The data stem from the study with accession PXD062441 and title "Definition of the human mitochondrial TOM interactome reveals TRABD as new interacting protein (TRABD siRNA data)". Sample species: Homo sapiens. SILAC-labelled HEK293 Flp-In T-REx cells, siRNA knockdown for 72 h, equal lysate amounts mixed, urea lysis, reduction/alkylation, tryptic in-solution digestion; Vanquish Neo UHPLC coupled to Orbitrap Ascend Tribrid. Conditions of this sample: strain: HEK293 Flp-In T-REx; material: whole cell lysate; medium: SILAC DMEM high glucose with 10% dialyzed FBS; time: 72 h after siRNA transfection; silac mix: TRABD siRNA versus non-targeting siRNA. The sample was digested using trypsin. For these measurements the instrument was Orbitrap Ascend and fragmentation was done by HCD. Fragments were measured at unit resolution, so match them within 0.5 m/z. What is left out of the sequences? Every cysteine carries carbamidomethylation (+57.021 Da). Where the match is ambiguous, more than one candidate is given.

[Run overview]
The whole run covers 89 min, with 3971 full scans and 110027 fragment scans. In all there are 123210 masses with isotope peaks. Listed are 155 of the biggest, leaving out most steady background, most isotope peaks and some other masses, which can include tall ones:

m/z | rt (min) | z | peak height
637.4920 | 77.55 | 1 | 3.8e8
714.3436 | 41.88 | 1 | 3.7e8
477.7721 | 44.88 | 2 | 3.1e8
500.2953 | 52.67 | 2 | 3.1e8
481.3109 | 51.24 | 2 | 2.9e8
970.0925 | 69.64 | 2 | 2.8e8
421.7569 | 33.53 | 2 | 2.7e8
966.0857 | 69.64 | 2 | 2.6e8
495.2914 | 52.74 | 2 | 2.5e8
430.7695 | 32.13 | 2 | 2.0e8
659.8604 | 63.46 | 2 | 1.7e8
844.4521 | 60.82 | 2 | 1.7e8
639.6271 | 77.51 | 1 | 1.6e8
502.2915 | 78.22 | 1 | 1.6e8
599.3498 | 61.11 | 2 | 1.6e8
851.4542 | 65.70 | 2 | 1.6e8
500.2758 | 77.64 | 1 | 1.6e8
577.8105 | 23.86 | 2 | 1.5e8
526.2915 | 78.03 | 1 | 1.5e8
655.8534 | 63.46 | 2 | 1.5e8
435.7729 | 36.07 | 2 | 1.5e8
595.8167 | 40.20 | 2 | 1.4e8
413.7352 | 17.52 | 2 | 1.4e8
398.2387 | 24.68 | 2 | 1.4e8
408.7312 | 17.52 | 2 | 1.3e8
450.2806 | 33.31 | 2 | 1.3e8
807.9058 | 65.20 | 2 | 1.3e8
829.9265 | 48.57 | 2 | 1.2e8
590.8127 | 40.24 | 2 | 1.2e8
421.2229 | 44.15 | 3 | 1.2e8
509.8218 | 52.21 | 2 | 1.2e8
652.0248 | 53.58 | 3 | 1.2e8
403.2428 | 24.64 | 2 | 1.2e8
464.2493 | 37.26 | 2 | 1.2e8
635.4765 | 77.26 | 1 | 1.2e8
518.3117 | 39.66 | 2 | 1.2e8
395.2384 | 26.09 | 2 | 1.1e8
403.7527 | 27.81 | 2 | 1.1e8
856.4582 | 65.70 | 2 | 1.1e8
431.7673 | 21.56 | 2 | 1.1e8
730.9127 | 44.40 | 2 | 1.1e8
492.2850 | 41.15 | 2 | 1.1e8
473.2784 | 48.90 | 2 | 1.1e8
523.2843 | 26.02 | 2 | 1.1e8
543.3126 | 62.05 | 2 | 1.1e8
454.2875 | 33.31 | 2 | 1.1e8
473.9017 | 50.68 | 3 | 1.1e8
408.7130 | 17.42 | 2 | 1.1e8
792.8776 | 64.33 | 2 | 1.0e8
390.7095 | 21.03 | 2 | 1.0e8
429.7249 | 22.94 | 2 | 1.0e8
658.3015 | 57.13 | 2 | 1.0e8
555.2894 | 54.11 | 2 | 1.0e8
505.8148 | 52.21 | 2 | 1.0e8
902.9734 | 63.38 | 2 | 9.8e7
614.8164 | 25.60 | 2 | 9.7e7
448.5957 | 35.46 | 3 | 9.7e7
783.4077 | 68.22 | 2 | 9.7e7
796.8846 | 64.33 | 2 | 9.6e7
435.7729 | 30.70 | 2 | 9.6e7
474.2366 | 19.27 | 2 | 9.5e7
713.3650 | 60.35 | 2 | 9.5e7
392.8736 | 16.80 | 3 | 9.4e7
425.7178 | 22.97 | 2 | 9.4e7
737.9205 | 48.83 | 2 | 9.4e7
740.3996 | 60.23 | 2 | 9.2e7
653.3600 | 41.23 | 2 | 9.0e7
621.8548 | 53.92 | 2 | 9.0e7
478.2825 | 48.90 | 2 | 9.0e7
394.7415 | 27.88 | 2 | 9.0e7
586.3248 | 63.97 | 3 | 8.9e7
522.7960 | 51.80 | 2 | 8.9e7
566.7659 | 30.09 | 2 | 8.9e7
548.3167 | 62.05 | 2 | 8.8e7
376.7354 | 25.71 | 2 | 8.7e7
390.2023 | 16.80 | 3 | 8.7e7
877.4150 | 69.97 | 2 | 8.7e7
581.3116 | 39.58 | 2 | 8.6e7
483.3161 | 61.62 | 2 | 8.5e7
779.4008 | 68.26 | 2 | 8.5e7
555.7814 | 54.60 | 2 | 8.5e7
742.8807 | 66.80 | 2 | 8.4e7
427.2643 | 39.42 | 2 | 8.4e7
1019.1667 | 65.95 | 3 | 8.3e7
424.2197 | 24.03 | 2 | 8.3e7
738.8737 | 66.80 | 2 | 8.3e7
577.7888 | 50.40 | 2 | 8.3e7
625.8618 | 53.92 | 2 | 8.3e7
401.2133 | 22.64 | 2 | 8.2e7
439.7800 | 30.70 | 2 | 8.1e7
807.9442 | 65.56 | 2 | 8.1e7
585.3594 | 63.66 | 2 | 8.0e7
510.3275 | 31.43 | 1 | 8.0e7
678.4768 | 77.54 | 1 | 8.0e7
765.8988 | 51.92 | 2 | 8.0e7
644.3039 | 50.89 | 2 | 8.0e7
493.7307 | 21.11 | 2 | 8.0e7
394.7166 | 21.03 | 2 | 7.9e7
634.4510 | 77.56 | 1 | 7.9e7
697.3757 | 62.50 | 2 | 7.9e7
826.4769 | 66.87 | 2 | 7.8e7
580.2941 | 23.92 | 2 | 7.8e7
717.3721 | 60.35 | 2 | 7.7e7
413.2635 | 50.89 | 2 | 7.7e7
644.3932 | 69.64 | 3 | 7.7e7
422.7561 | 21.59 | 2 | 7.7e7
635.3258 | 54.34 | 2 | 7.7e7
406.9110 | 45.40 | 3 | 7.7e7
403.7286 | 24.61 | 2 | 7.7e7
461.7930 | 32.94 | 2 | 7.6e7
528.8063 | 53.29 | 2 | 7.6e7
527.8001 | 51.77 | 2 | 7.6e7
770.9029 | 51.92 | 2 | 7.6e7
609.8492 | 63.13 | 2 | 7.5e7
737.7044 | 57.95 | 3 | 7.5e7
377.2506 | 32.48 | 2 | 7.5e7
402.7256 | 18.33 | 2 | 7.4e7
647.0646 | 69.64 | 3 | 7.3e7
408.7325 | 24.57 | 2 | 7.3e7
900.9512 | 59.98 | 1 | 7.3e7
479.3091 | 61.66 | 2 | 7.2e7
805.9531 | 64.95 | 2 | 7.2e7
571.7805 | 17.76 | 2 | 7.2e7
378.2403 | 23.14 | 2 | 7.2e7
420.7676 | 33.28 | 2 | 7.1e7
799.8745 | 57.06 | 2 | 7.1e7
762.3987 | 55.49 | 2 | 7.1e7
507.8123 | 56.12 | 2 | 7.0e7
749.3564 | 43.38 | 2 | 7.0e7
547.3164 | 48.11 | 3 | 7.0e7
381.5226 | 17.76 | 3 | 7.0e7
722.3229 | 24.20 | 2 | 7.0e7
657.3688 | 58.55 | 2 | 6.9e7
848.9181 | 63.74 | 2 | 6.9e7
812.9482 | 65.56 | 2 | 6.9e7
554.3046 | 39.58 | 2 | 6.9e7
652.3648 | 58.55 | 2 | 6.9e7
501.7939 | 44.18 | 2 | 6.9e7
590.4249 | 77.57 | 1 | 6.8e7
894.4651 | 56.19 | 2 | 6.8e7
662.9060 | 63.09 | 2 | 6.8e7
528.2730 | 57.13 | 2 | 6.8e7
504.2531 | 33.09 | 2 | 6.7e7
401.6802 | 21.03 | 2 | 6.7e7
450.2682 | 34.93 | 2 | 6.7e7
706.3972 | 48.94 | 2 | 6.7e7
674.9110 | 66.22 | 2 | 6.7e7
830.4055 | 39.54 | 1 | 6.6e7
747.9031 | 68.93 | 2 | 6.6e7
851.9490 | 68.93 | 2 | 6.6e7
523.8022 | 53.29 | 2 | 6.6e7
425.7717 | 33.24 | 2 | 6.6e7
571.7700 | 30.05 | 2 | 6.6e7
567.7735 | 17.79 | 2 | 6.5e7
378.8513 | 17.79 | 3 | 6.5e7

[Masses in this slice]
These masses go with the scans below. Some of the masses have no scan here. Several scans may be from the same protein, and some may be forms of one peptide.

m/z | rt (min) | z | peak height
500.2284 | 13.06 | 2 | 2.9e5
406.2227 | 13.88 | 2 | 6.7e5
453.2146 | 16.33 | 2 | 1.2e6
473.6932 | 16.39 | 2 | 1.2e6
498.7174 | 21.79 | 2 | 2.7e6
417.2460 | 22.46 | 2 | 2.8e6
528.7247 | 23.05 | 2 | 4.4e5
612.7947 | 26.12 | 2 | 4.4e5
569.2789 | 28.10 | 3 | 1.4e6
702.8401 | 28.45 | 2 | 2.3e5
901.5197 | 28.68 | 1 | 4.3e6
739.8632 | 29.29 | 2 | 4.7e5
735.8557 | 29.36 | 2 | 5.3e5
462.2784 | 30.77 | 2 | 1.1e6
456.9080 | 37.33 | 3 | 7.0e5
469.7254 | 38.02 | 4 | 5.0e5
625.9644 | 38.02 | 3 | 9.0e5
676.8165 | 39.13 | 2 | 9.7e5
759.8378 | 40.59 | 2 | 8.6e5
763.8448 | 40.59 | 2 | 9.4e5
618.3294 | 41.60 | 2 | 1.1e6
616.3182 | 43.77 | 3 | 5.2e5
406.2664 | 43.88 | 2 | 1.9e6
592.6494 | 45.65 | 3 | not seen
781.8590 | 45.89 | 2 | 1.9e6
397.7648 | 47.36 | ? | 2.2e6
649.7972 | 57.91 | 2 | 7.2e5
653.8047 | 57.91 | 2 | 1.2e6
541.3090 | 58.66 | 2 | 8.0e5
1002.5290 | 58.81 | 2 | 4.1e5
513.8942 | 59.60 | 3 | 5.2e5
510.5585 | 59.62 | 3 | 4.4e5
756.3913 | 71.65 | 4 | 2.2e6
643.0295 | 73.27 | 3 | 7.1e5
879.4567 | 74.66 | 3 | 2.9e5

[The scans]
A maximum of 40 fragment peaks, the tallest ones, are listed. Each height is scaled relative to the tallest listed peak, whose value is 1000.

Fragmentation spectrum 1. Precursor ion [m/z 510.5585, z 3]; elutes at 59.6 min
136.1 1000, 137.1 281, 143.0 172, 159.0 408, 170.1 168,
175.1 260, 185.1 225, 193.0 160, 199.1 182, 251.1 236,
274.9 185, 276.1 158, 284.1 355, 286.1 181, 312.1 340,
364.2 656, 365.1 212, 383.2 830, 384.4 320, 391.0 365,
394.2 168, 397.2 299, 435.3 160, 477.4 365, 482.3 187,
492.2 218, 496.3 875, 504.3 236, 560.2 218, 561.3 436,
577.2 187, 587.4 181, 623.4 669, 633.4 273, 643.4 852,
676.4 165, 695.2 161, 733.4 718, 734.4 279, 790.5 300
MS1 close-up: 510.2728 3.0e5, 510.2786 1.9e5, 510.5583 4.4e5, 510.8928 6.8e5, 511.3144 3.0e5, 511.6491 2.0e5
Candidate: WCDDYFFIAHR
How sure: near certain, 99%
From: Oxygen-dependent coproporphyrinogen-III oxidase, mitochondrial (CPOX, P36551)
Ion assignments:
136.1 → Imm-Y
496.3 → y4+
643.4 → y5+
383.2 → y3+
159.0 → Imm-W
477.4 → y7++
312.1 → y2+
790.5 → y6+
175.1 → y1+
577.2 → b4+
435.3 → b6-H2O++

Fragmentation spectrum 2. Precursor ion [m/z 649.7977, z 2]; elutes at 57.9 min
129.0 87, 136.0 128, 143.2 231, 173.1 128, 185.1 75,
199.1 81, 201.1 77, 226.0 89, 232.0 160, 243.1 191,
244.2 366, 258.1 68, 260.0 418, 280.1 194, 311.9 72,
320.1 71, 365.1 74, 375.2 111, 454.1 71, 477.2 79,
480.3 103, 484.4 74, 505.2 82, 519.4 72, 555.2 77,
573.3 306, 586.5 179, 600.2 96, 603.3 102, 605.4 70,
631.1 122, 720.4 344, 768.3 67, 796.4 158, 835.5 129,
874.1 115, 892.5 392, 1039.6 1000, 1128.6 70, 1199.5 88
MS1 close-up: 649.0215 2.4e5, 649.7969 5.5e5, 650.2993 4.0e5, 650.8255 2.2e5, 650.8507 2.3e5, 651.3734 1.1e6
Candidate: VCFGDFPTMPK
How sure: near certain, 99%
From: Zinc phosphodiesterase ELAC protein 2 (ELAC2, Q9BQ52)
Ion assignments:
1039.6 → y9+
260.0 → b2+
892.5 → y8+
244.2 → y2+
720.4 → y6+
573.3 → y5+
243.1 → b2-NH3+
232.0 → a2+
835.5 → y7+
375.2 → y3+
600.2 → y10++
1199.5 → y10+
129.0 → y1-H2O+
555.2 → y5-H2O+

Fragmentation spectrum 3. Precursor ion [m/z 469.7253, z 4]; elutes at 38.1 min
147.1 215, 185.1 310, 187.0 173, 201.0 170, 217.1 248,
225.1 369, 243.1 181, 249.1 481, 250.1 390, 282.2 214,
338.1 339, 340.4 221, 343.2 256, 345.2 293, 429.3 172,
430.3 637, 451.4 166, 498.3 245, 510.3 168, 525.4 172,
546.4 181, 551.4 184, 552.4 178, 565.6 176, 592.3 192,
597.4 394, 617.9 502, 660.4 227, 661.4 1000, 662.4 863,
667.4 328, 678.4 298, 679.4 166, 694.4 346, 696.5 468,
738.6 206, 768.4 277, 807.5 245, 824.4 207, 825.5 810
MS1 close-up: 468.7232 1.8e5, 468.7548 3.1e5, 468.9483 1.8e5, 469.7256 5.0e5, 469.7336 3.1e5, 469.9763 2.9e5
Candidate: SHLLNCCPHDVLSGTR(+10)
How sure: near certain, 99%
From: Putative RNA-binding protein Luc7-like 2 (LUC7L2, Q9Y383)
Ion assignments:
430.3 → y4+
617.9 → b10++
225.1 → b2+
338.1 → b3+
667.4 → b11++
185.1 → y1+
343.2 → y3+
551.4 → b9-H2O++ or y14+++

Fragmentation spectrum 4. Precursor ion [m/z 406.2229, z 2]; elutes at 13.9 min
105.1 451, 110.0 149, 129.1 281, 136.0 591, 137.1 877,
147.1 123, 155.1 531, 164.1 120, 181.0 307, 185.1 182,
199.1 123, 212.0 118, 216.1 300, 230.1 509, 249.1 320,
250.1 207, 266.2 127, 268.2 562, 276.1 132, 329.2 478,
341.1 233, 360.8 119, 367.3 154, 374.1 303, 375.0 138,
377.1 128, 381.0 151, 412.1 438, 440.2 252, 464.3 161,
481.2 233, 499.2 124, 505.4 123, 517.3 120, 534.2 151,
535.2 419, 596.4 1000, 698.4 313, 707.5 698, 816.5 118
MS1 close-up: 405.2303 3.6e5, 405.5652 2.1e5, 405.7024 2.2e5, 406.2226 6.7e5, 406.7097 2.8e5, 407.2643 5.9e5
Candidate: SQDNVIK(+8)
How sure: near certain, 99%
From: Exportin-2 (CSE1L, P55060)
Ion assignments:
596.4 → y5+
137.1 → y1-H2O+
268.2 → y2+
155.1 → y1+
216.1 → b2+
481.2 → y4+
464.3 → y4-NH3+
367.3 → y3+
199.1 → b2-NH3+

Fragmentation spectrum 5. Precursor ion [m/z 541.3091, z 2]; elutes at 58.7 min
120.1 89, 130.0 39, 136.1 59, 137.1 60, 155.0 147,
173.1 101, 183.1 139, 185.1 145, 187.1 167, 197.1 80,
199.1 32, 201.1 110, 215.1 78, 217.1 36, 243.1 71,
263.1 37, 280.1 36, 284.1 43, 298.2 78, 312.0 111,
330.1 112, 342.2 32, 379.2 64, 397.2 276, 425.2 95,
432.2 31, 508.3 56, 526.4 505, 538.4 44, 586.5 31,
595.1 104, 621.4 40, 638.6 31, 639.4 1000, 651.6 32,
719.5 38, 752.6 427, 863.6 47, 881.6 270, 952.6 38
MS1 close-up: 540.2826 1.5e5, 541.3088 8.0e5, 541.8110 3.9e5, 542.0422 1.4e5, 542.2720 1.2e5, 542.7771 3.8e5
Candidate: EAEILEVLR(+10)
How sure: near certain, 99%
From: Oxygen-dependent coproporphyrinogen-III oxidase, mitochondrial (CPOX, P36551)
Ion assignments:
639.4 → y5+
526.4 → y4+
752.6 → y6+
397.2 → y3+
881.6 → y7+
185.1 → y1+
183.1 → b2-H2O+
330.1 → b3+
312.0 → b3-H2O+
201.1 → b2+
173.1 → a2+
425.2 → b4-H2O+
298.2 → y2+
379.2 → y3-H2O+
508.3 → y4-H2O+
863.6 → y7-H2O+
538.4 → b5-H2O+
621.4 → y5-H2O+
952.6 → y8+
280.1 → y2-H2O+

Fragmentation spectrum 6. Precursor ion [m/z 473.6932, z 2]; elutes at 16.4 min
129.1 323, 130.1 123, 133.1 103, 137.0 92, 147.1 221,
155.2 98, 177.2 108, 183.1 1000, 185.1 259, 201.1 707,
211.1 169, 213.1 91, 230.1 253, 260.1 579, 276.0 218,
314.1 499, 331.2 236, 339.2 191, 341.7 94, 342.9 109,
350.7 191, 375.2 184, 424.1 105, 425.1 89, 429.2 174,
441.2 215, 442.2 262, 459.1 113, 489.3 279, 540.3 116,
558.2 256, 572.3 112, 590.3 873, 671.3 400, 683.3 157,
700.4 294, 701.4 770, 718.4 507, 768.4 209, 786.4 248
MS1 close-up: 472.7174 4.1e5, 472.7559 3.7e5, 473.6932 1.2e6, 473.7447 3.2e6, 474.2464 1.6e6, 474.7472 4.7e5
Candidate: CDLEDER(+10)
How sure: near certain, 99%
From: Ras-related protein Rap-1b (RAP1B, P61224) (or a close relative)
Ion assignments:
314.1 → y2+
671.3 → y5+
185.1 → y1+
558.2 → y4+
786.4 → y6+
276.0 → b2+
429.2 → y3+
540.3 → y4-H2O+
133.1 → a1+

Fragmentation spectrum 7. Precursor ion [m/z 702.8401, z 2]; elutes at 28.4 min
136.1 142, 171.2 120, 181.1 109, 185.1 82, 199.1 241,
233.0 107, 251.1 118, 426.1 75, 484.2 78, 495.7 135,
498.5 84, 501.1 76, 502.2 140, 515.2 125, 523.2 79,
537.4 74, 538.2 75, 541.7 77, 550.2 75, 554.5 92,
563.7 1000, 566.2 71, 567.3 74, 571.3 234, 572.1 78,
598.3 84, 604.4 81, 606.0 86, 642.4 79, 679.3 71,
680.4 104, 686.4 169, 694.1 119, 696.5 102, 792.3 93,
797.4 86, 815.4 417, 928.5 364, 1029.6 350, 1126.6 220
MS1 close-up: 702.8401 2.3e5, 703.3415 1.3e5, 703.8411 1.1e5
Candidate: YDPTIEDSYR(+10)K(+8)
How sure: near certain, 99%
From: Ras-related protein Rap-1b (RAP1B, P61224) (or a close relative)
Ion assignments:
563.7 → y9++
815.4 → y6+
928.5 → y7+
1029.6 → y8+
571.3 → y4+
1126.6 → y9+
686.4 → y5+
515.2 → y8++
694.1 → p-H2O++
251.1 → a2+
797.4 → y6-H2O+
484.2 → y3+

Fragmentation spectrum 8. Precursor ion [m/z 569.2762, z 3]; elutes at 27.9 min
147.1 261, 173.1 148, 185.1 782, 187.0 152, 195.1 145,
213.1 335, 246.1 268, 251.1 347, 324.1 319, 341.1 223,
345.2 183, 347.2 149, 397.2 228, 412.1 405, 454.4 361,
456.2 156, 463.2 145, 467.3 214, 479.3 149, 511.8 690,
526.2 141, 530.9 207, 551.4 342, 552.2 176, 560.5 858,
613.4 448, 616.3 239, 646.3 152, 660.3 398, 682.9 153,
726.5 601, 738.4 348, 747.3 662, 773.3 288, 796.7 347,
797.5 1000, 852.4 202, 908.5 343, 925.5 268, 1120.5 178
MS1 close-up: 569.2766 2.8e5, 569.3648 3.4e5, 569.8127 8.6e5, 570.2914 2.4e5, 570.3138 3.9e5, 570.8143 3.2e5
Candidate: IVEDEPNK(+8)ICEADR(+10)
How sure: near certain, 99%
From: Exportin-2 (CSE1L, P55060)
Ion assignments:
560.5 → y9++
185.1 → y1+
747.3 → y12++
660.3 → y5+
796.7 → y13++
213.1 → b2+
324.1 → b3-H2O+
773.3 → y6+
616.3 → y10-H2O++
467.3 → b8++
1120.5 → y9+
682.9 → y11++
195.1 → b2-H2O+

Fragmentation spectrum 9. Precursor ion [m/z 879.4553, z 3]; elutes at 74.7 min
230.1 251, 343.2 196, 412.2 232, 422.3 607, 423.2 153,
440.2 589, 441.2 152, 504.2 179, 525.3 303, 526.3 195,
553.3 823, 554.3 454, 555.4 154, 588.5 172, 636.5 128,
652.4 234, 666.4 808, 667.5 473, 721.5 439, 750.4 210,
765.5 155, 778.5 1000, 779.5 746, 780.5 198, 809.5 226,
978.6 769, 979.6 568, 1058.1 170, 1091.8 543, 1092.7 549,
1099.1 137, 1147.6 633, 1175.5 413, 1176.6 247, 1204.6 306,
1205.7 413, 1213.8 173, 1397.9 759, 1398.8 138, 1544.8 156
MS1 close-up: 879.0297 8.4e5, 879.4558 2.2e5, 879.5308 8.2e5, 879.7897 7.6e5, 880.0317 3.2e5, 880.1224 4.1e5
Candidate: NDIPSSYMALFPHLLQPVLWER(+10)
How sure: likely, 80%
Competing matches: something unlisted - long shot, 20%
From: Exportin-2 (CSE1L, P55060), if the peptide is right
Ion assignments:
1397.9 → y11+
1147.6 → y19++
422.3 → b4-H2O+
440.2 → b4+
1092.7 → b10+
230.1 → b2+
412.2 → a4+
809.5 → y6+
343.2 → b3+
1544.8 → y12+
765.5 → y19+++
423.2 → b4-H2O+ isotope
441.2 → b4+ isotope
1398.8 → y11+ isotope
1099.1 → y18++

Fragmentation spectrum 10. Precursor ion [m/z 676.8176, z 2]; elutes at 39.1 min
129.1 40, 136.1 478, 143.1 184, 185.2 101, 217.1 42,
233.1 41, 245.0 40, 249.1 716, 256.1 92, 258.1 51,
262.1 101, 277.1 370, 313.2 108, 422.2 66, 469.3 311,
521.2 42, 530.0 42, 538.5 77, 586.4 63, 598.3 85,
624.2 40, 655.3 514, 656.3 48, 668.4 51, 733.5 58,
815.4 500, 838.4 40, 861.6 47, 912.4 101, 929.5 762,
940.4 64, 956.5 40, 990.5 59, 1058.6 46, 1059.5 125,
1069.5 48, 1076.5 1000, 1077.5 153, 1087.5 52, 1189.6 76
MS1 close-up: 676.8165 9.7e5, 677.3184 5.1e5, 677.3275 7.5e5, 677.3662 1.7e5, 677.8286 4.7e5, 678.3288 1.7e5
Candidate: YLFNCGEGVQR(+10)
How sure: near certain, 99%
From: Zinc phosphodiesterase ELAC protein 2 (ELAC2, Q9BQ52)
Ion assignments:
1076.5 → y9+
929.5 → y8+
249.1 → a2+
655.3 → y6+
815.4 → y7+
277.1 → b2+
469.3 → y4+
1077.5 → y9+ isotope
1059.5 → y9-NH3+
313.2 → y2+
185.2 → y1+
912.4 → y8-NH3+
598.3 → y5+
1189.6 → y10+
586.4 → y10-H2O++
656.3 → y6+ isotope
1058.6 → y9-H2O+
521.2 → b4-NH3+

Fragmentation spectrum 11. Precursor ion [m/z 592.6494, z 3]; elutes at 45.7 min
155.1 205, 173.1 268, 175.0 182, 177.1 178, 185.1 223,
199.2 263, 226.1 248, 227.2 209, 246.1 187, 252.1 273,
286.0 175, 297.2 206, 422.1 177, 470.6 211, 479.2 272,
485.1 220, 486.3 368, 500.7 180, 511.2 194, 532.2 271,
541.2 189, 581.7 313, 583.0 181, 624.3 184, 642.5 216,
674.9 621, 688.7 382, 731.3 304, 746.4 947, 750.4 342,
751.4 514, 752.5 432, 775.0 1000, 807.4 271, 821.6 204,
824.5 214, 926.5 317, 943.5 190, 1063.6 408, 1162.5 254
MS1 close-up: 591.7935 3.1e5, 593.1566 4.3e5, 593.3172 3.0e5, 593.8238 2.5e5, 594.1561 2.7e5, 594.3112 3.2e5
Candidate: AGVSISVVHGNLSEEAAK(+8)
How sure: near certain, 99%
From: Oxygen-dependent coproporphyrinogen-III oxidase, mitochondrial (CPOX, P36551)
Ion assignments:
775.0 → y15++
674.9 → y13++
1063.6 → y10+
926.5 → y9+
581.7 → y11++
731.3 → y14++
532.2 → y10++
1162.5 → y11+
226.1 → y2+
642.5 → y6+
824.5 → y16++
297.2 → y3+
155.1 → y1+
511.2 → b11++ or y15-H2O+++
624.3 → y6-H2O+

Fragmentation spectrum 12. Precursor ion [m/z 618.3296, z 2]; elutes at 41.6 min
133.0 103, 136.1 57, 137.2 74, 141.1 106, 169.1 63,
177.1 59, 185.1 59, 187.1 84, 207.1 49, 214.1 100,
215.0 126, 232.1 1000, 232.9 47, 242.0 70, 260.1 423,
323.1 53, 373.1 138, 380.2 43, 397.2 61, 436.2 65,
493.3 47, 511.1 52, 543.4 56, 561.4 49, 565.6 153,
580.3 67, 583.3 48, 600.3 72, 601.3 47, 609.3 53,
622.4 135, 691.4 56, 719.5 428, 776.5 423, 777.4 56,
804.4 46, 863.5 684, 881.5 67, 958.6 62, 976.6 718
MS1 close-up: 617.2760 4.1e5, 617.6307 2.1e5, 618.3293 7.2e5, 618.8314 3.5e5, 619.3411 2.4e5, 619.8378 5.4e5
Candidate: CVLSGPPQLEK(+8)
How sure: near certain, 99%
From: Zinc phosphodiesterase ELAC protein 2 (ELAC2, Q9BQ52)
Ion assignments:
232.1 → a2+
976.6 → y9+
863.5 → y8+
719.5 → y6+
776.5 → y7+
260.1 → b2+
373.1 → b3+
622.4 → y5+
133.0 → a1+
137.2 → y1-H2O+
242.0 → b2-H2O+
958.6 → y9-H2O+
397.2 → y3+
777.4 → y7+ isotope
609.3 → p-H2O++

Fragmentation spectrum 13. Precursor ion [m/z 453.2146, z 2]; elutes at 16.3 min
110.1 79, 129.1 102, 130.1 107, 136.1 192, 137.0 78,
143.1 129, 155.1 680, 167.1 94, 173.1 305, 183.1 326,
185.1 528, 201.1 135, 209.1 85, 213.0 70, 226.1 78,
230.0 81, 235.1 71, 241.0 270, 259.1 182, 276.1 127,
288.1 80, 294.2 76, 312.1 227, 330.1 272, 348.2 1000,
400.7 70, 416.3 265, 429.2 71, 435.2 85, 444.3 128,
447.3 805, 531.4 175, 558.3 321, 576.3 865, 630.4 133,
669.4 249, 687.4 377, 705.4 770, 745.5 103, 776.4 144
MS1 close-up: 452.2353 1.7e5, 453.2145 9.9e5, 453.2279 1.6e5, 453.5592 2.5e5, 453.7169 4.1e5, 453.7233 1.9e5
Candidate: EAEEVYR(+10)
How sure: near certain, 99%
From: Putative RNA-binding protein Luc7-like 2 (LUC7L2, Q9Y383)
Ion assignments:
348.2 → y2+
576.3 → y4+
447.3 → y3+
705.4 → y5+
185.1 → y1+
183.1 → b2-H2O+
558.3 → b5+
173.1 → a2+
330.1 → b3+
312.1 → b3-H2O+
136.1 → Imm-Y
776.4 → y6+
201.1 → b2+
444.3 → p-H2O++
167.1 → y1-H2O+
429.2 → y3-H2O+

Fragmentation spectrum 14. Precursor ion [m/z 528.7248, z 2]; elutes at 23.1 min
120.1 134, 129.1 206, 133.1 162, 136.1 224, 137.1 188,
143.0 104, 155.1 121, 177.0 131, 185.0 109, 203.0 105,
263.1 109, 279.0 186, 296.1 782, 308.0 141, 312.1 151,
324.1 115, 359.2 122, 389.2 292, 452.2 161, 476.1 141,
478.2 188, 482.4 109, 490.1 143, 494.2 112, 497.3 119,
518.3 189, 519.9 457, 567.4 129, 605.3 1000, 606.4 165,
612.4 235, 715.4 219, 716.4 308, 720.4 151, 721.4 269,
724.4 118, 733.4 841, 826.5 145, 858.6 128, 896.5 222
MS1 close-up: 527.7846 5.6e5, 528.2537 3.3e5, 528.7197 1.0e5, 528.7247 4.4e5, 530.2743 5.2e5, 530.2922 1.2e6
Candidate: CYQSEFGR(+10)
How sure: near certain, 99%
From: Annexin A7 (ANXA7, P20073)
Ion assignments:
605.3 → y5+
733.4 → y6+
296.1 → a2+
519.9 → p-H2O++
716.4 → y6-NH3+
389.2 → y3+
136.1 → Imm-Y
896.5 → y7+
715.4 → y6-H2O+
518.3 → y4+
606.4 → y5+ isotope
133.1 → a1+
452.2 → b3+
120.1 → Imm-F
324.1 → b2+
185.0 → y1+

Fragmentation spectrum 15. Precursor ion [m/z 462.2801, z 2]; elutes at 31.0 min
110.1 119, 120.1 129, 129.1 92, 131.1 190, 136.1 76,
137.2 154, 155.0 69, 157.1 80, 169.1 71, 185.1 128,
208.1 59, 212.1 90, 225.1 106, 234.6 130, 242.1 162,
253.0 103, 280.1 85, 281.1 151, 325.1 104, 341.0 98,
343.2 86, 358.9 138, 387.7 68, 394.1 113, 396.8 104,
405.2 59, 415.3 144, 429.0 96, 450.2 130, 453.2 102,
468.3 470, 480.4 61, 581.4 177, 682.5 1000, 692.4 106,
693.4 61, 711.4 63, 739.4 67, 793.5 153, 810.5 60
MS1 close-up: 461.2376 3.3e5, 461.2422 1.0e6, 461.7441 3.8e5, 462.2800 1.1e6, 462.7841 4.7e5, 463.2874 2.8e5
Candidate: LQTLPVSR(+10)
How sure: near certain, 99%
From: Man(5)GlcNAc(2)-PP-dolichol translocation protein RFT1 (RFT1, Q96AA3)
Ion assignments:
682.5 → y6+
468.3 → y4+
581.4 → y5+
242.1 → b2+
793.5 → y7-NH3+
234.6 → y4++
450.2 → y4-H2O+
185.1 → y1+
225.1 → b2-NH3+
325.1 → b3-H2O+
396.8 → y7-H2O++
453.2 → p-H2O++
343.2 → b3+
739.4 → b7+
711.4 → a7+
810.5 → y7+

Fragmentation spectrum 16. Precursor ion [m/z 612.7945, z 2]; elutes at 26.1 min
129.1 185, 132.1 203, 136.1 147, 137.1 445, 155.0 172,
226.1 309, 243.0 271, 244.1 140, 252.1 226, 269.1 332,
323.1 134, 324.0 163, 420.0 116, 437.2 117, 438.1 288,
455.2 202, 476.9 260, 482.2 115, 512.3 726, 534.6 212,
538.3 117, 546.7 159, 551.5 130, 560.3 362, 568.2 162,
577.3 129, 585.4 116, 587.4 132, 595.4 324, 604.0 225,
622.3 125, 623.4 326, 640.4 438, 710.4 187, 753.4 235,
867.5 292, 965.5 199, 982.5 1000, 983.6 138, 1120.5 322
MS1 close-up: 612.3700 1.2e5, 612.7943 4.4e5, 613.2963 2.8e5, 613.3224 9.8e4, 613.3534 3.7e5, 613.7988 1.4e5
Candidate: NQDNLQGWNK(+8)
How sure: near certain, 99%
From: UMP-CMP kinase (CMPK1, P30085)
Ion assignments:
982.5 → y8+
512.3 → y4+
137.1 → y1-H2O+
640.4 → y5+
269.1 → y2+
226.1 → b2-NH3+
867.5 → y7+
438.1 → y3-NH3+
243.0 → b2+
753.4 → y6+
252.1 → y2-NH3+
604.0 → p-H2O++
455.2 → b4-NH3+ or y3+
965.5 → y8-NH3+
155.0 → y1+
568.2 → b5-NH3+
546.7 → y9-H2O++
983.6 → y8+ isotope
437.2 → y3-H2O+

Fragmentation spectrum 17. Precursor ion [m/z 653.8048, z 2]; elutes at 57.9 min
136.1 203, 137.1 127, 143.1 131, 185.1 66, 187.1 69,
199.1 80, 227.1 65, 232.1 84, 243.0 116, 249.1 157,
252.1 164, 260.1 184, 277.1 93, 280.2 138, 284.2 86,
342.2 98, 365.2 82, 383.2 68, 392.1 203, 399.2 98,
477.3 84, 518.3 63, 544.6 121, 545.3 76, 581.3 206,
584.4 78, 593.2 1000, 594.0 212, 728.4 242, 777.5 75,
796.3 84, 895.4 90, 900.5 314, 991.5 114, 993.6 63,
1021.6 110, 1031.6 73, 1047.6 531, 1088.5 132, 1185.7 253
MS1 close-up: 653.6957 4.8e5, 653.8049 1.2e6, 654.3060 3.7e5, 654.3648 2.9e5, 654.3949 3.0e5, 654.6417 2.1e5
Compared with scan 2, the neutral mass is about 8.01 Da heavier. The peaks in common include that scan's b2+. Moved by the same mass: that scan's y2+ to 252.1, y3+ to 383.2, y5+ to 581.3, y6+ to 728.4, y8+ to 900.5.
Candidate: VCFGDFPTMPK(+8)
How sure: near certain, 99%
From: Zinc phosphodiesterase ELAC protein 2 (ELAC2, Q9BQ52)
Ion assignments:
1047.6 → y9+
900.5 → y8+
728.4 → y6+
581.3 → y5+
260.1 → b2+
252.1 → y2+
232.1 → a2+
365.2 → y3-H2O+
383.2 → y3+

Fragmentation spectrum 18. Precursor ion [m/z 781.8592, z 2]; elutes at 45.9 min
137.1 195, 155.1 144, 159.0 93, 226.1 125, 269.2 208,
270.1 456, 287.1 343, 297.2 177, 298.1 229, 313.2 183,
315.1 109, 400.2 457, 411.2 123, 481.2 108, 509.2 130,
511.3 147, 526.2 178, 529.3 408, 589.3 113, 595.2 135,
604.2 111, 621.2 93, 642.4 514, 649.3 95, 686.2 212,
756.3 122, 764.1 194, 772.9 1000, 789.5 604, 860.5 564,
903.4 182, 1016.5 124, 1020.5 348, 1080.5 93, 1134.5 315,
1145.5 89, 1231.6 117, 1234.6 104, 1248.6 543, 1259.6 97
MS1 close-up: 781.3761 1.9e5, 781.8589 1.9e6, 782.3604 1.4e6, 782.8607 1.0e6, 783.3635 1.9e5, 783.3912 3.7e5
Candidate: QWNNCAFLESSAK(+8)
How sure: near certain, 99%
From: Ras-related protein Rap-1b (RAP1B, P61224) (or a close relative)
Ion assignments:
772.9 → p-H2O++
789.5 → y7+
860.5 → y8+
1248.6 → y11+
642.4 → y6+
400.2 → y4+
529.3 → y5+
1020.5 → y9+
287.1 → a2+
1134.5 → y10+
298.1 → b2-NH3+
686.2 → b5-NH3+
137.1 → y1-H2O+
313.2 → y3+
903.4 → b7-H2O+
526.2 → b4-NH3+
297.2 → b2-H2O+
155.1 → y1+
226.1 → y2+
1016.5 → b8-H2O+
411.2 → b3-H2O+
756.3 → b6-H2O+
1231.6 → y11-NH3+
315.1 → b2+
159.0 → Imm-W
1145.5 → b9-H2O+

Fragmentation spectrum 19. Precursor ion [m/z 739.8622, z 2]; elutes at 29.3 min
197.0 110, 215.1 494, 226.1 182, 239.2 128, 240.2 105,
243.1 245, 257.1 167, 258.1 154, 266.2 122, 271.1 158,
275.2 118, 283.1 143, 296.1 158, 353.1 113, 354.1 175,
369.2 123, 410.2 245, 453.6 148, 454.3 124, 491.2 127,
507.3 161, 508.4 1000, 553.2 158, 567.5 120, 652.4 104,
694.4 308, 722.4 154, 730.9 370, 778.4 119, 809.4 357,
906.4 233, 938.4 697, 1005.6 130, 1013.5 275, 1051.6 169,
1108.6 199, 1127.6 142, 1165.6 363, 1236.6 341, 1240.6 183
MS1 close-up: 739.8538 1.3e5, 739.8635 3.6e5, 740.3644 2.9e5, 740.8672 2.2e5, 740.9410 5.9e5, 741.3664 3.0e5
Candidate: ELAGGLEDGEPQQK(+8)
How sure: near certain, 99%
From: Zinc phosphodiesterase ELAC protein 2 (ELAC2, Q9BQ52)
Ion assignments:
508.4 → y4+
938.4 → y8+
215.1 → a2+
730.9 → p-H2O++
1165.6 → y11+
809.4 → y7+
1236.6 → y12+
694.4 → y6+
410.2 → b5-H2O+
243.1 → b2+
1108.6 → y10+
1051.6 → y9+
296.1 → b3-H2O+
283.1 → y2+
491.2 → y4-NH3+
266.2 → y2-NH3+
353.1 → b4-H2O+
652.4 → b7-H2O+

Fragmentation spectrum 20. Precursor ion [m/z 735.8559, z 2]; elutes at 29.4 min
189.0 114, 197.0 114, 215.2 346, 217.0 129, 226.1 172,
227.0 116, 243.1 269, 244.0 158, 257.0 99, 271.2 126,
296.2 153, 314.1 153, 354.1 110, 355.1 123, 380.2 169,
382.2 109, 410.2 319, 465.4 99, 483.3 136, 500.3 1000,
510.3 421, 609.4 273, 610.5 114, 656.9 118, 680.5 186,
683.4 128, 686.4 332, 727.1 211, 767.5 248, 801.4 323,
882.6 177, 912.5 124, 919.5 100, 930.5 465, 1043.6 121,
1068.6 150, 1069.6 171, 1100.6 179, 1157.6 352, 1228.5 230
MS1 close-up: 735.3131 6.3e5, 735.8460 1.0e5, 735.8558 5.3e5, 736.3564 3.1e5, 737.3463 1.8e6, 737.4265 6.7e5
Compared with scan 19, the neutral mass is about 8.01 Da lighter. The peaks in common include scan 19's b2+. Shifted by that mass: that scan's y4+ to 500.3, y6+ to 686.4, y7+ to 801.4, y8+ to 930.5, y9+ to 1043.6.
Candidate: ELAGGLEDGEPQQK
How sure: near certain, 99%
From: Zinc phosphodiesterase ELAC protein 2 (ELAC2, Q9BQ52)
Ion assignments:
500.3 → y4+
930.5 → y8+
1157.6 → y11+
215.2 → a2+
686.4 → y6+
801.4 → y7+
410.2 → b5-H2O+
243.1 → b2+
1228.5 → y12+
727.1 → p-H2O++
1100.6 → y10+
314.1 → b3+
296.2 → b3-H2O+
1068.6 → b11+
483.3 → y4-NH3+
912.5 → y8-H2O+
1043.6 → y9+

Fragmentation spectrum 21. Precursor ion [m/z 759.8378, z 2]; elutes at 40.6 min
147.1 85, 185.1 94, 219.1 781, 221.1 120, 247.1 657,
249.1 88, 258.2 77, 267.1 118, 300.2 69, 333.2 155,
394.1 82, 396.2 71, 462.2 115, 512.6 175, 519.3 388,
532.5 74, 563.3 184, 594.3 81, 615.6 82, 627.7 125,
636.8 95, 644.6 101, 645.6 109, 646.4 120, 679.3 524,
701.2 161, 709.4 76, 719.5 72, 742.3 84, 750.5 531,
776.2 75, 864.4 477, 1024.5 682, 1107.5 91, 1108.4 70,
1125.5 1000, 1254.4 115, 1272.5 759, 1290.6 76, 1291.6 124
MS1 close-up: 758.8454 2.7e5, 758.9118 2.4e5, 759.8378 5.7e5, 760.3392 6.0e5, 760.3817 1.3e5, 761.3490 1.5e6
Candidate: VFFTCNACGESVK
How sure: near certain, 99%
From: Cell growth-regulating nucleolar protein (LYAR, Q9NX58)
Ion assignments:
1125.5 → y10+
219.1 → a2+
1272.5 → y11+
1024.5 → y9+
247.1 → b2+
750.5 → y7+
679.3 → y6+
864.4 → y8+
519.3 → y5+
563.3 → y10++
512.6 → y9++
333.2 → y3+
1254.4 → y11-H2O+
462.2 → y4+
636.8 → y11++
1107.5 → y10-H2O+
147.1 → y1+
394.1 → b3+

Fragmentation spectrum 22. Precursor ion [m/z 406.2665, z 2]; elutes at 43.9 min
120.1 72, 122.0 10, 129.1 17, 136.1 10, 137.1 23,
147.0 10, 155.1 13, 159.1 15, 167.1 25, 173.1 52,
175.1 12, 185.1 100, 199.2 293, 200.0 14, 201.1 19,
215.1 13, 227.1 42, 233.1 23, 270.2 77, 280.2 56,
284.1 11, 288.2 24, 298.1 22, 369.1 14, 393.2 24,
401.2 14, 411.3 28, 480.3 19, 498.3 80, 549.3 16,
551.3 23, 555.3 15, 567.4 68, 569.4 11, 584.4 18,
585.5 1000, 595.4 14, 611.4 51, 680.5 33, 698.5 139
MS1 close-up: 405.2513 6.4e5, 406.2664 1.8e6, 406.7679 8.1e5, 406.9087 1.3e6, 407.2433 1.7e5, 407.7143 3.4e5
Candidate: LISSLLR(+10)
How sure: near certain, 98%
From: Zinc phosphodiesterase ELAC protein 2 (ELAC2, Q9BQ52) (or a close relative)
Ion assignments:
585.5 → y5+
199.2 → a2+
698.5 → y6+
185.1 → y1+
498.3 → y4+
567.4 → y5-H2O+
280.2 → y2-H2O+
227.1 → b2+
680.5 → y6-H2O+
411.3 → y3+
167.1 → y1-H2O+
393.2 → y3-H2O+
298.1 → y2+

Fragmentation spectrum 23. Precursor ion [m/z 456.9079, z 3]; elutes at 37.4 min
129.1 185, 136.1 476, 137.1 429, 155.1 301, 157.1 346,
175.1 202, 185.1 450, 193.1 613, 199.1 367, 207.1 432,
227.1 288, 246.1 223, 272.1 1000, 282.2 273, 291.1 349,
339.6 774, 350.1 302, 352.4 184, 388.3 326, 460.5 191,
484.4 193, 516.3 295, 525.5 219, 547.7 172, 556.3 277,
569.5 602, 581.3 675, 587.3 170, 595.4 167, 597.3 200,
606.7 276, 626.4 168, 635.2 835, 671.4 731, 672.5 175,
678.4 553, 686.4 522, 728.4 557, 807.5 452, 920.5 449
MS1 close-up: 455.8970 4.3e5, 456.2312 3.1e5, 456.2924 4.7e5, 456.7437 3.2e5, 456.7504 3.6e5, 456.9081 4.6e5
Candidate: VGYELK(+8)DEIER(+10)
How sure: near certain, 99%
From: U4/U6 small nuclear ribonucleoprotein Prp31 (PRPF31, Q8WWY3)
Ion assignments:
635.2 → y10++
671.4 → y5+
136.1 → Imm-Y
807.5 → y6+
185.1 → y1+
920.5 → y7+
157.1 → b2+
350.1 → b6++
516.3 → y8-H2O++
556.3 → y4+
606.7 → y9++
525.5 → y8++
129.1 → a2+
672.5 → y5+ isotope
626.4 → y10-H2O++

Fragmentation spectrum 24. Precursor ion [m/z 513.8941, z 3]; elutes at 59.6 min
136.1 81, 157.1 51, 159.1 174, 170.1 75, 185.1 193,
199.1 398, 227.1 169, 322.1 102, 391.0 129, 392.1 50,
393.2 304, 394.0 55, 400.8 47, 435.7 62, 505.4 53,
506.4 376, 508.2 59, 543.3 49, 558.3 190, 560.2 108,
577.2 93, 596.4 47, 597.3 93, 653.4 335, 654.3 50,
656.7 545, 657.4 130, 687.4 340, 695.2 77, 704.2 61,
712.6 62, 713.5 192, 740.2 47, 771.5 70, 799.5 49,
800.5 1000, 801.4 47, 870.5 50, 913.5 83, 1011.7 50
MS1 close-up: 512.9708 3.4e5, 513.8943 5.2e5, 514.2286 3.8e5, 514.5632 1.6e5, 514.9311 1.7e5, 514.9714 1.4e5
Compared with scan 1, this peptide measures about 10.01 Da heavier. Shared peaks include scan 1's b4+. Moved by the same mass: that scan's y1+ to 185.1, y2+ to 322.1, y3+ to 393.2, y4+ to 506.4, y5+ to 653.4.
Candidate: WCDDYFFIAHR(+10)
How sure: near certain, 99%
From: Oxygen-dependent coproporphyrinogen-III oxidase, mitochondrial (CPOX, P36551)
Ion assignments:
800.5 → y6+
506.4 → y4+
653.4 → y5+
393.2 → y3+
185.1 → y1+
159.1 → Imm-W
560.2 → b4-NH3+
322.1 → y2+
597.3 → y9++
577.2 → b4+
136.1 → Imm-Y
654.3 → y5+ isotope
400.8 → y6++
801.4 → y6+ isotope
740.2 → b5+

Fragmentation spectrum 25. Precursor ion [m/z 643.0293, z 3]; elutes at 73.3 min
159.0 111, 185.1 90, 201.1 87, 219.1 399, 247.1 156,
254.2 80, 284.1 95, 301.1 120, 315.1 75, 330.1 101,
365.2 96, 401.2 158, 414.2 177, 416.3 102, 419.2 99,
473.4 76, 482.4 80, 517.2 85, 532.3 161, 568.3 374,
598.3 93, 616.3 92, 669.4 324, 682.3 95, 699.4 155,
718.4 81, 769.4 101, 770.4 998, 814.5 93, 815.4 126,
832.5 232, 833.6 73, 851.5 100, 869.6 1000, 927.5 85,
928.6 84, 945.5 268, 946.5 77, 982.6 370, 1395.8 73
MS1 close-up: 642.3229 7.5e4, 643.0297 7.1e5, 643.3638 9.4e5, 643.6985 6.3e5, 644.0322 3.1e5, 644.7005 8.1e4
Candidate: FVTAIWNLLVTTGQEVK(+8)
How sure: near certain, 99%
From: Exportin-2 (CSE1L, P55060)
Ion assignments:
869.6 → y8+
770.4 → y7+
219.1 → a2+
568.3 → y5+
982.6 → y9+
669.4 → y6+
945.5 → b8+
832.5 → b7+
532.3 → b5+
401.2 → b4-H2O+
247.1 → b2+
815.4 → b7-NH3+
159.0 → Imm-W
330.1 → b3-H2O+
851.5 → y8-H2O+
419.2 → b4+
365.2 → y3-H2O+
814.5 → b7-H2O+
927.5 → b8-H2O+
718.4 → b6+
254.2 → y2+
946.5 → b8+ isotope
473.4 → b8++
833.6 → b7+ isotope
1395.8 → y12+

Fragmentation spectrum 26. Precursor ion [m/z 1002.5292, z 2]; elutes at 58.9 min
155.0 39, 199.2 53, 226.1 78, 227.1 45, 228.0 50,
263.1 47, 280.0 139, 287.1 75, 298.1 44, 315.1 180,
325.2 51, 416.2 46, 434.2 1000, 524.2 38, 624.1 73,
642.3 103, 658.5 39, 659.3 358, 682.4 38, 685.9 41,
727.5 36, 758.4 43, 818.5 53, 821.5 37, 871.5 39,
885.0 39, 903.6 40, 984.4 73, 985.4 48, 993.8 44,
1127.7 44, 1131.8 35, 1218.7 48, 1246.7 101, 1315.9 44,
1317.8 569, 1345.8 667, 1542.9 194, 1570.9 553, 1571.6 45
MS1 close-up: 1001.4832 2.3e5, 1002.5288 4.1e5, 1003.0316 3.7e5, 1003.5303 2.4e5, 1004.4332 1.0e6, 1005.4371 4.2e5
Candidate: LR(+10)PLLSQLGGNSVPQPGCT
How sure: very likely, 90%
From: Rho guanine nucleotide exchange factor 1 (ARHGEF1, Q92888)
Ion assignments:
434.2 → y4+
1345.8 → b13+
1317.8 → a13+
1570.9 → b15+
659.3 → y6+
1542.9 → a15+
280.0 → y2+
642.3 → y6-NH3+
1246.7 → b12+
818.5 → b7+
1218.7 → a12+
416.2 → y4-H2O+
758.4 → y7+
903.6 → a8+

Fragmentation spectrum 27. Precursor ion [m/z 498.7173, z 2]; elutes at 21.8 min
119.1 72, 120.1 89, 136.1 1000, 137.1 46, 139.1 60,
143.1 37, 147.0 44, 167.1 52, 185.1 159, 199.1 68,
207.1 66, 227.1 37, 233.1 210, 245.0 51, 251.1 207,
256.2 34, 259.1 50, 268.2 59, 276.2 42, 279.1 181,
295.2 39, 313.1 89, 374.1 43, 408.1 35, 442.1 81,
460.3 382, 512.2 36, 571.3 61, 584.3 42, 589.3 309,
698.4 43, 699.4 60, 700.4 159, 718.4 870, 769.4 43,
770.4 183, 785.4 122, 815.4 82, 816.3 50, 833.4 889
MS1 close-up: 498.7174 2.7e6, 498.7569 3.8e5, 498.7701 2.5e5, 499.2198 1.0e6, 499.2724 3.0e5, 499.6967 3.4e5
Candidate: YDEEFQR(+10)
How sure: near certain, 99%
From: Exportin-2 (CSE1L, P55060)
Ion assignments:
833.4 → y6+
718.4 → y5+
460.3 → y3+
589.3 → y4+
251.1 → a2+
279.1 → b2+
185.1 → y1+
700.4 → y5-H2O+
120.1 → Imm-F
313.1 → y2+
815.4 → y6-H2O+
571.3 → y4-H2O+
167.1 → y1-H2O+
408.1 → b3+

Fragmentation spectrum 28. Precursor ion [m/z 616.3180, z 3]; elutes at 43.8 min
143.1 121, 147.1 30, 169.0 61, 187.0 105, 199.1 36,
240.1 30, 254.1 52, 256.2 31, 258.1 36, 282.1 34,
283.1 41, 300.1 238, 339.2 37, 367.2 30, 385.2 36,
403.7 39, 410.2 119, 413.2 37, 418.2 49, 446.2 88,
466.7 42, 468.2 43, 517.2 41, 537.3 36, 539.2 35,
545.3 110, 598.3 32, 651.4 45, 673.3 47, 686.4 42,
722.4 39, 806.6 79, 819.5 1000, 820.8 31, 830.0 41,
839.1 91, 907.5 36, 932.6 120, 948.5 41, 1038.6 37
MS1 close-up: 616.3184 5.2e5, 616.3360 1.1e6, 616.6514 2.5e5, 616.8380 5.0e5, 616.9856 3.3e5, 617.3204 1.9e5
Candidate: AVEEEDK(+8)MTPEQLAIK(+8)
How sure: very likely, 90%
From: 26S proteasome non-ATPase regulatory subunit 14 (PSMD14, O00487)
Ion assignments:
300.1 → b3+
143.1 → a2+
839.1 → y14++
446.2 → y8-NH3++
806.6 → y7+
673.3 → b6+
1038.6 → y9+
339.2 → y3+
907.5 → y8+

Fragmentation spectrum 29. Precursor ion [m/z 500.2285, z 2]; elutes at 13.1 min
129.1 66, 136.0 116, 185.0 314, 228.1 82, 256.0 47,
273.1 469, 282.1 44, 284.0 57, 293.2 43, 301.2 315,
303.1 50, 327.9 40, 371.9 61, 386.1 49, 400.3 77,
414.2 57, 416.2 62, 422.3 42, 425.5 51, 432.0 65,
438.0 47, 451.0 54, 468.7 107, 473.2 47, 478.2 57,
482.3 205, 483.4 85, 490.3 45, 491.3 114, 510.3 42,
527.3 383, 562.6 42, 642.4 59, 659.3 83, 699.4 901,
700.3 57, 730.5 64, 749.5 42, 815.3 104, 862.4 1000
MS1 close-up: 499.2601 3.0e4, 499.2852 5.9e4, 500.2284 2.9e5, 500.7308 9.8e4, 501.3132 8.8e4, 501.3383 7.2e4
Candidate: HYGDQVDR(+10)
How sure: near certain, 99%
From: Zinc phosphodiesterase ELAC protein 2 (ELAC2, Q9BQ52)
Ion assignments:
862.4 → y7+
699.4 → y6+
273.1 → a2+
527.3 → y4+
301.2 → b2+
185.0 → y1+
136.0 → Imm-Y
491.3 → p-H2O++
815.3 → b7+
228.1 → b4-H2O++
642.4 → y5+
700.3 → b6+
473.2 → b4+
510.3 → y4-NH3+

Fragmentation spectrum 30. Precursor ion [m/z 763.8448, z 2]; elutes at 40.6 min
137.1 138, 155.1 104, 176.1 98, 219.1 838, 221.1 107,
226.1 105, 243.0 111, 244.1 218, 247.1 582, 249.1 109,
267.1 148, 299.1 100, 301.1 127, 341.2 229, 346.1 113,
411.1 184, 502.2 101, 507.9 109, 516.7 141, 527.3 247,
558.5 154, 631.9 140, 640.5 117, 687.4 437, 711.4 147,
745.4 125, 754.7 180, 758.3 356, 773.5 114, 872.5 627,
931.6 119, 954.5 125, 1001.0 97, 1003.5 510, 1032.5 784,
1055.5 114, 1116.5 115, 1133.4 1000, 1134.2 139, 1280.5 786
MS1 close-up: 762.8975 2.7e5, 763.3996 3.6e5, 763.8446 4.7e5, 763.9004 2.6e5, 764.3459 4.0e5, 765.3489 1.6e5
Relative to scan 21, this peptide measures about 8.01 Da heavier. Shared peaks include that scan's b2+. Moved by the same mass: that scan's y1+ to 155.1, y3+ to 341.2, y5+ to 527.3, y6+ to 687.4, y7+ to 758.3.
Candidate: VFFTCNACGESVK(+8)
How sure: near certain, 99%
From: Cell growth-regulating nucleolar protein (LYAR, Q9NX58)
Ion assignments:
1133.4 → y10+
219.1 → a2+
1280.5 → y11+
1032.5 → y9+
872.5 → y8+
247.1 → b2+
687.4 → y6+
758.3 → y7+
527.3 → y5+
341.2 → y3+
754.7 → p-H2O++
516.7 → y9++
631.9 → y11-H2O++
137.1 → y1-H2O+
1116.5 → y10-NH3+
507.9 → y9-H2O++
155.1 → y1+

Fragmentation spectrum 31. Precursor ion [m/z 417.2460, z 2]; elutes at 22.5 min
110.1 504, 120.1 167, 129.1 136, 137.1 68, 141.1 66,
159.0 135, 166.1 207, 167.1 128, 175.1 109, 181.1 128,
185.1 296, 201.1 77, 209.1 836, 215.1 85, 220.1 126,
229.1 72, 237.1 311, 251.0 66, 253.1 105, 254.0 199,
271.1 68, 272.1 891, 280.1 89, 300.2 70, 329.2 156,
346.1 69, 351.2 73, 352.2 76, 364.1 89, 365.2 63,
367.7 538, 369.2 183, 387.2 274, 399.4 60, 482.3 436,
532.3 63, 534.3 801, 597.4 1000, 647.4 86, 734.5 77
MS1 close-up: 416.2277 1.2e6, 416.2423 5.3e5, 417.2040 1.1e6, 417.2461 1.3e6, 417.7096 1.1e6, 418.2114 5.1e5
Candidate: VHDLALR(+10)
How sure: near certain, 99%
From: Putative RNA-binding protein Luc7-like 2 (LUC7L2, Q9Y383)
Ion assignments:
597.4 → y5+
209.1 → a2+
367.7 → y6++
110.1 → Imm-H
482.3 → y4+
237.1 → b2+
185.1 → y1+
369.2 → y3+
220.1 → b2-NH3+
280.1 → y2-H2O+
734.5 → y6+
351.2 → y3-H2O+

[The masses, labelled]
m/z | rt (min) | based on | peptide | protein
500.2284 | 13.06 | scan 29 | HYGDQVDR(+10) | ELAC2
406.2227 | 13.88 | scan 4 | SQDNVIK(+8) | CSE1L
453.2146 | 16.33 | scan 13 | EAEEVYR(+10) | LUC7L2
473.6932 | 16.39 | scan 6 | CDLEDER(+10) | RAP1B (or a close relative)
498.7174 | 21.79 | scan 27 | YDEEFQR(+10) | CSE1L
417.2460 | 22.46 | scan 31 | VHDLALR(+10) | LUC7L2
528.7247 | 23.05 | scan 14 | CYQSEFGR(+10) | ANXA7
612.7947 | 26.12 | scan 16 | NQDNLQGWNK(+8) | CMPK1
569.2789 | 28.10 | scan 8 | IVEDEPNK(+8)ICEADR(+10) | CSE1L
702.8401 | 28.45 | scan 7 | YDPTIEDSYR(+10)K(+8) | RAP1B (or a close relative)
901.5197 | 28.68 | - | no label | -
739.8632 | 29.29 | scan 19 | ELAGGLEDGEPQQK(+8) | ELAC2
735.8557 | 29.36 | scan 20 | ELAGGLEDGEPQQK | ELAC2
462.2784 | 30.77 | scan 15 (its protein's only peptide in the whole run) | LQTLPVSR(+10) | RFT1 (rests on one peptide)
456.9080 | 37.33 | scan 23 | VGYELK(+8)DEIER(+10) | PRPF31
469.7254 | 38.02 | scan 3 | SHLLNCCPHDVLSGTR(+10) | LUC7L2
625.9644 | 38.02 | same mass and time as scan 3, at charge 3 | SHLLNCCPHDVLSGTR(+10) | LUC7L2
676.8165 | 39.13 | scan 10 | YLFNCGEGVQR(+10) | ELAC2
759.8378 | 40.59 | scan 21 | VFFTCNACGESVK | LYAR
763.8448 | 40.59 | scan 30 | VFFTCNACGESVK(+8) | LYAR
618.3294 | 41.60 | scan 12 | CVLSGPPQLEK(+8) | ELAC2
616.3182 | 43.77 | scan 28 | AVEEEDK(+8)MTPEQLAIK(+8) | PSMD14
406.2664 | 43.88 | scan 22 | LISSLLR(+10) | ELAC2 (or a close relative)
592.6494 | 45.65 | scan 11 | AGVSISVVHGNLSEEAAK(+8) | CPOX
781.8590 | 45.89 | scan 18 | QWNNCAFLESSAK(+8) | RAP1B (or a close relative)
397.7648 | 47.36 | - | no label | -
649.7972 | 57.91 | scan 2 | VCFGDFPTMPK | ELAC2
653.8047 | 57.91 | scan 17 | VCFGDFPTMPK(+8) | ELAC2
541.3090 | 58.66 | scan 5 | EAEILEVLR(+10) | CPOX
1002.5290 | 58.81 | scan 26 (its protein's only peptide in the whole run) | LR(+10)PLLSQLGGNSVPQPGCT | ARHGEF1 (rests on one peptide)
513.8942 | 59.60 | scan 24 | WCDDYFFIAHR(+10) | CPOX
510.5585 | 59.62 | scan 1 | WCDDYFFIAHR | CPOX
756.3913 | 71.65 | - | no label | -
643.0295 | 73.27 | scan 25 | FVTAIWNLLVTTGQEVK(+8) | CSE1L
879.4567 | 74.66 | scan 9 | NDIPSSYMALFPHLLQPVLWER(+10) (uncertain) | CSE1L, if the peptide is right

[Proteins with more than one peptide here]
- Scans 1, 5, 11 and 24: 3 peptides of Oxygen-dependent coproporphyrinogen-III oxidase, mitochondrial (CPOX, P36551). These scans cover residues 203-220, 318-328 and 439-447 of its 454 residues.
- Scans 2, 10, 12, 17, 19, 20, 22 and 29: 6 peptides of Zinc phosphodiesterase ELAC protein 2 (ELAC2, Q9BQ52). These scans cover residues 83-93, 136-146, 527-534, 624-630, 752-762 and 798-811 of its 826 residues. 1 of the peptides could also come from a close relative.
- Scans 3, 13 and 31: 3 peptides of Putative RNA-binding protein Luc7-like 2 (LUC7L2, Q9Y383). These scans cover residues 38-53, 62-68 and 168-174 of its 392 residues.
- Scans 4, 8, 25 and 27: 4 peptides of Exportin-2 (CSE1L, P55060). These scans cover residues 53-59, 76-89, 282-288 and 293-309 of its 971 residues. Scan 9 may belong here too.
- Scans 6, 7 and 18: 3 peptides of Ras-related protein Rap-1b (RAP1B, P61224). These scans cover residues 32-42, 118-124 and 137-149 of its 184 residues. Each could also come from a close relative.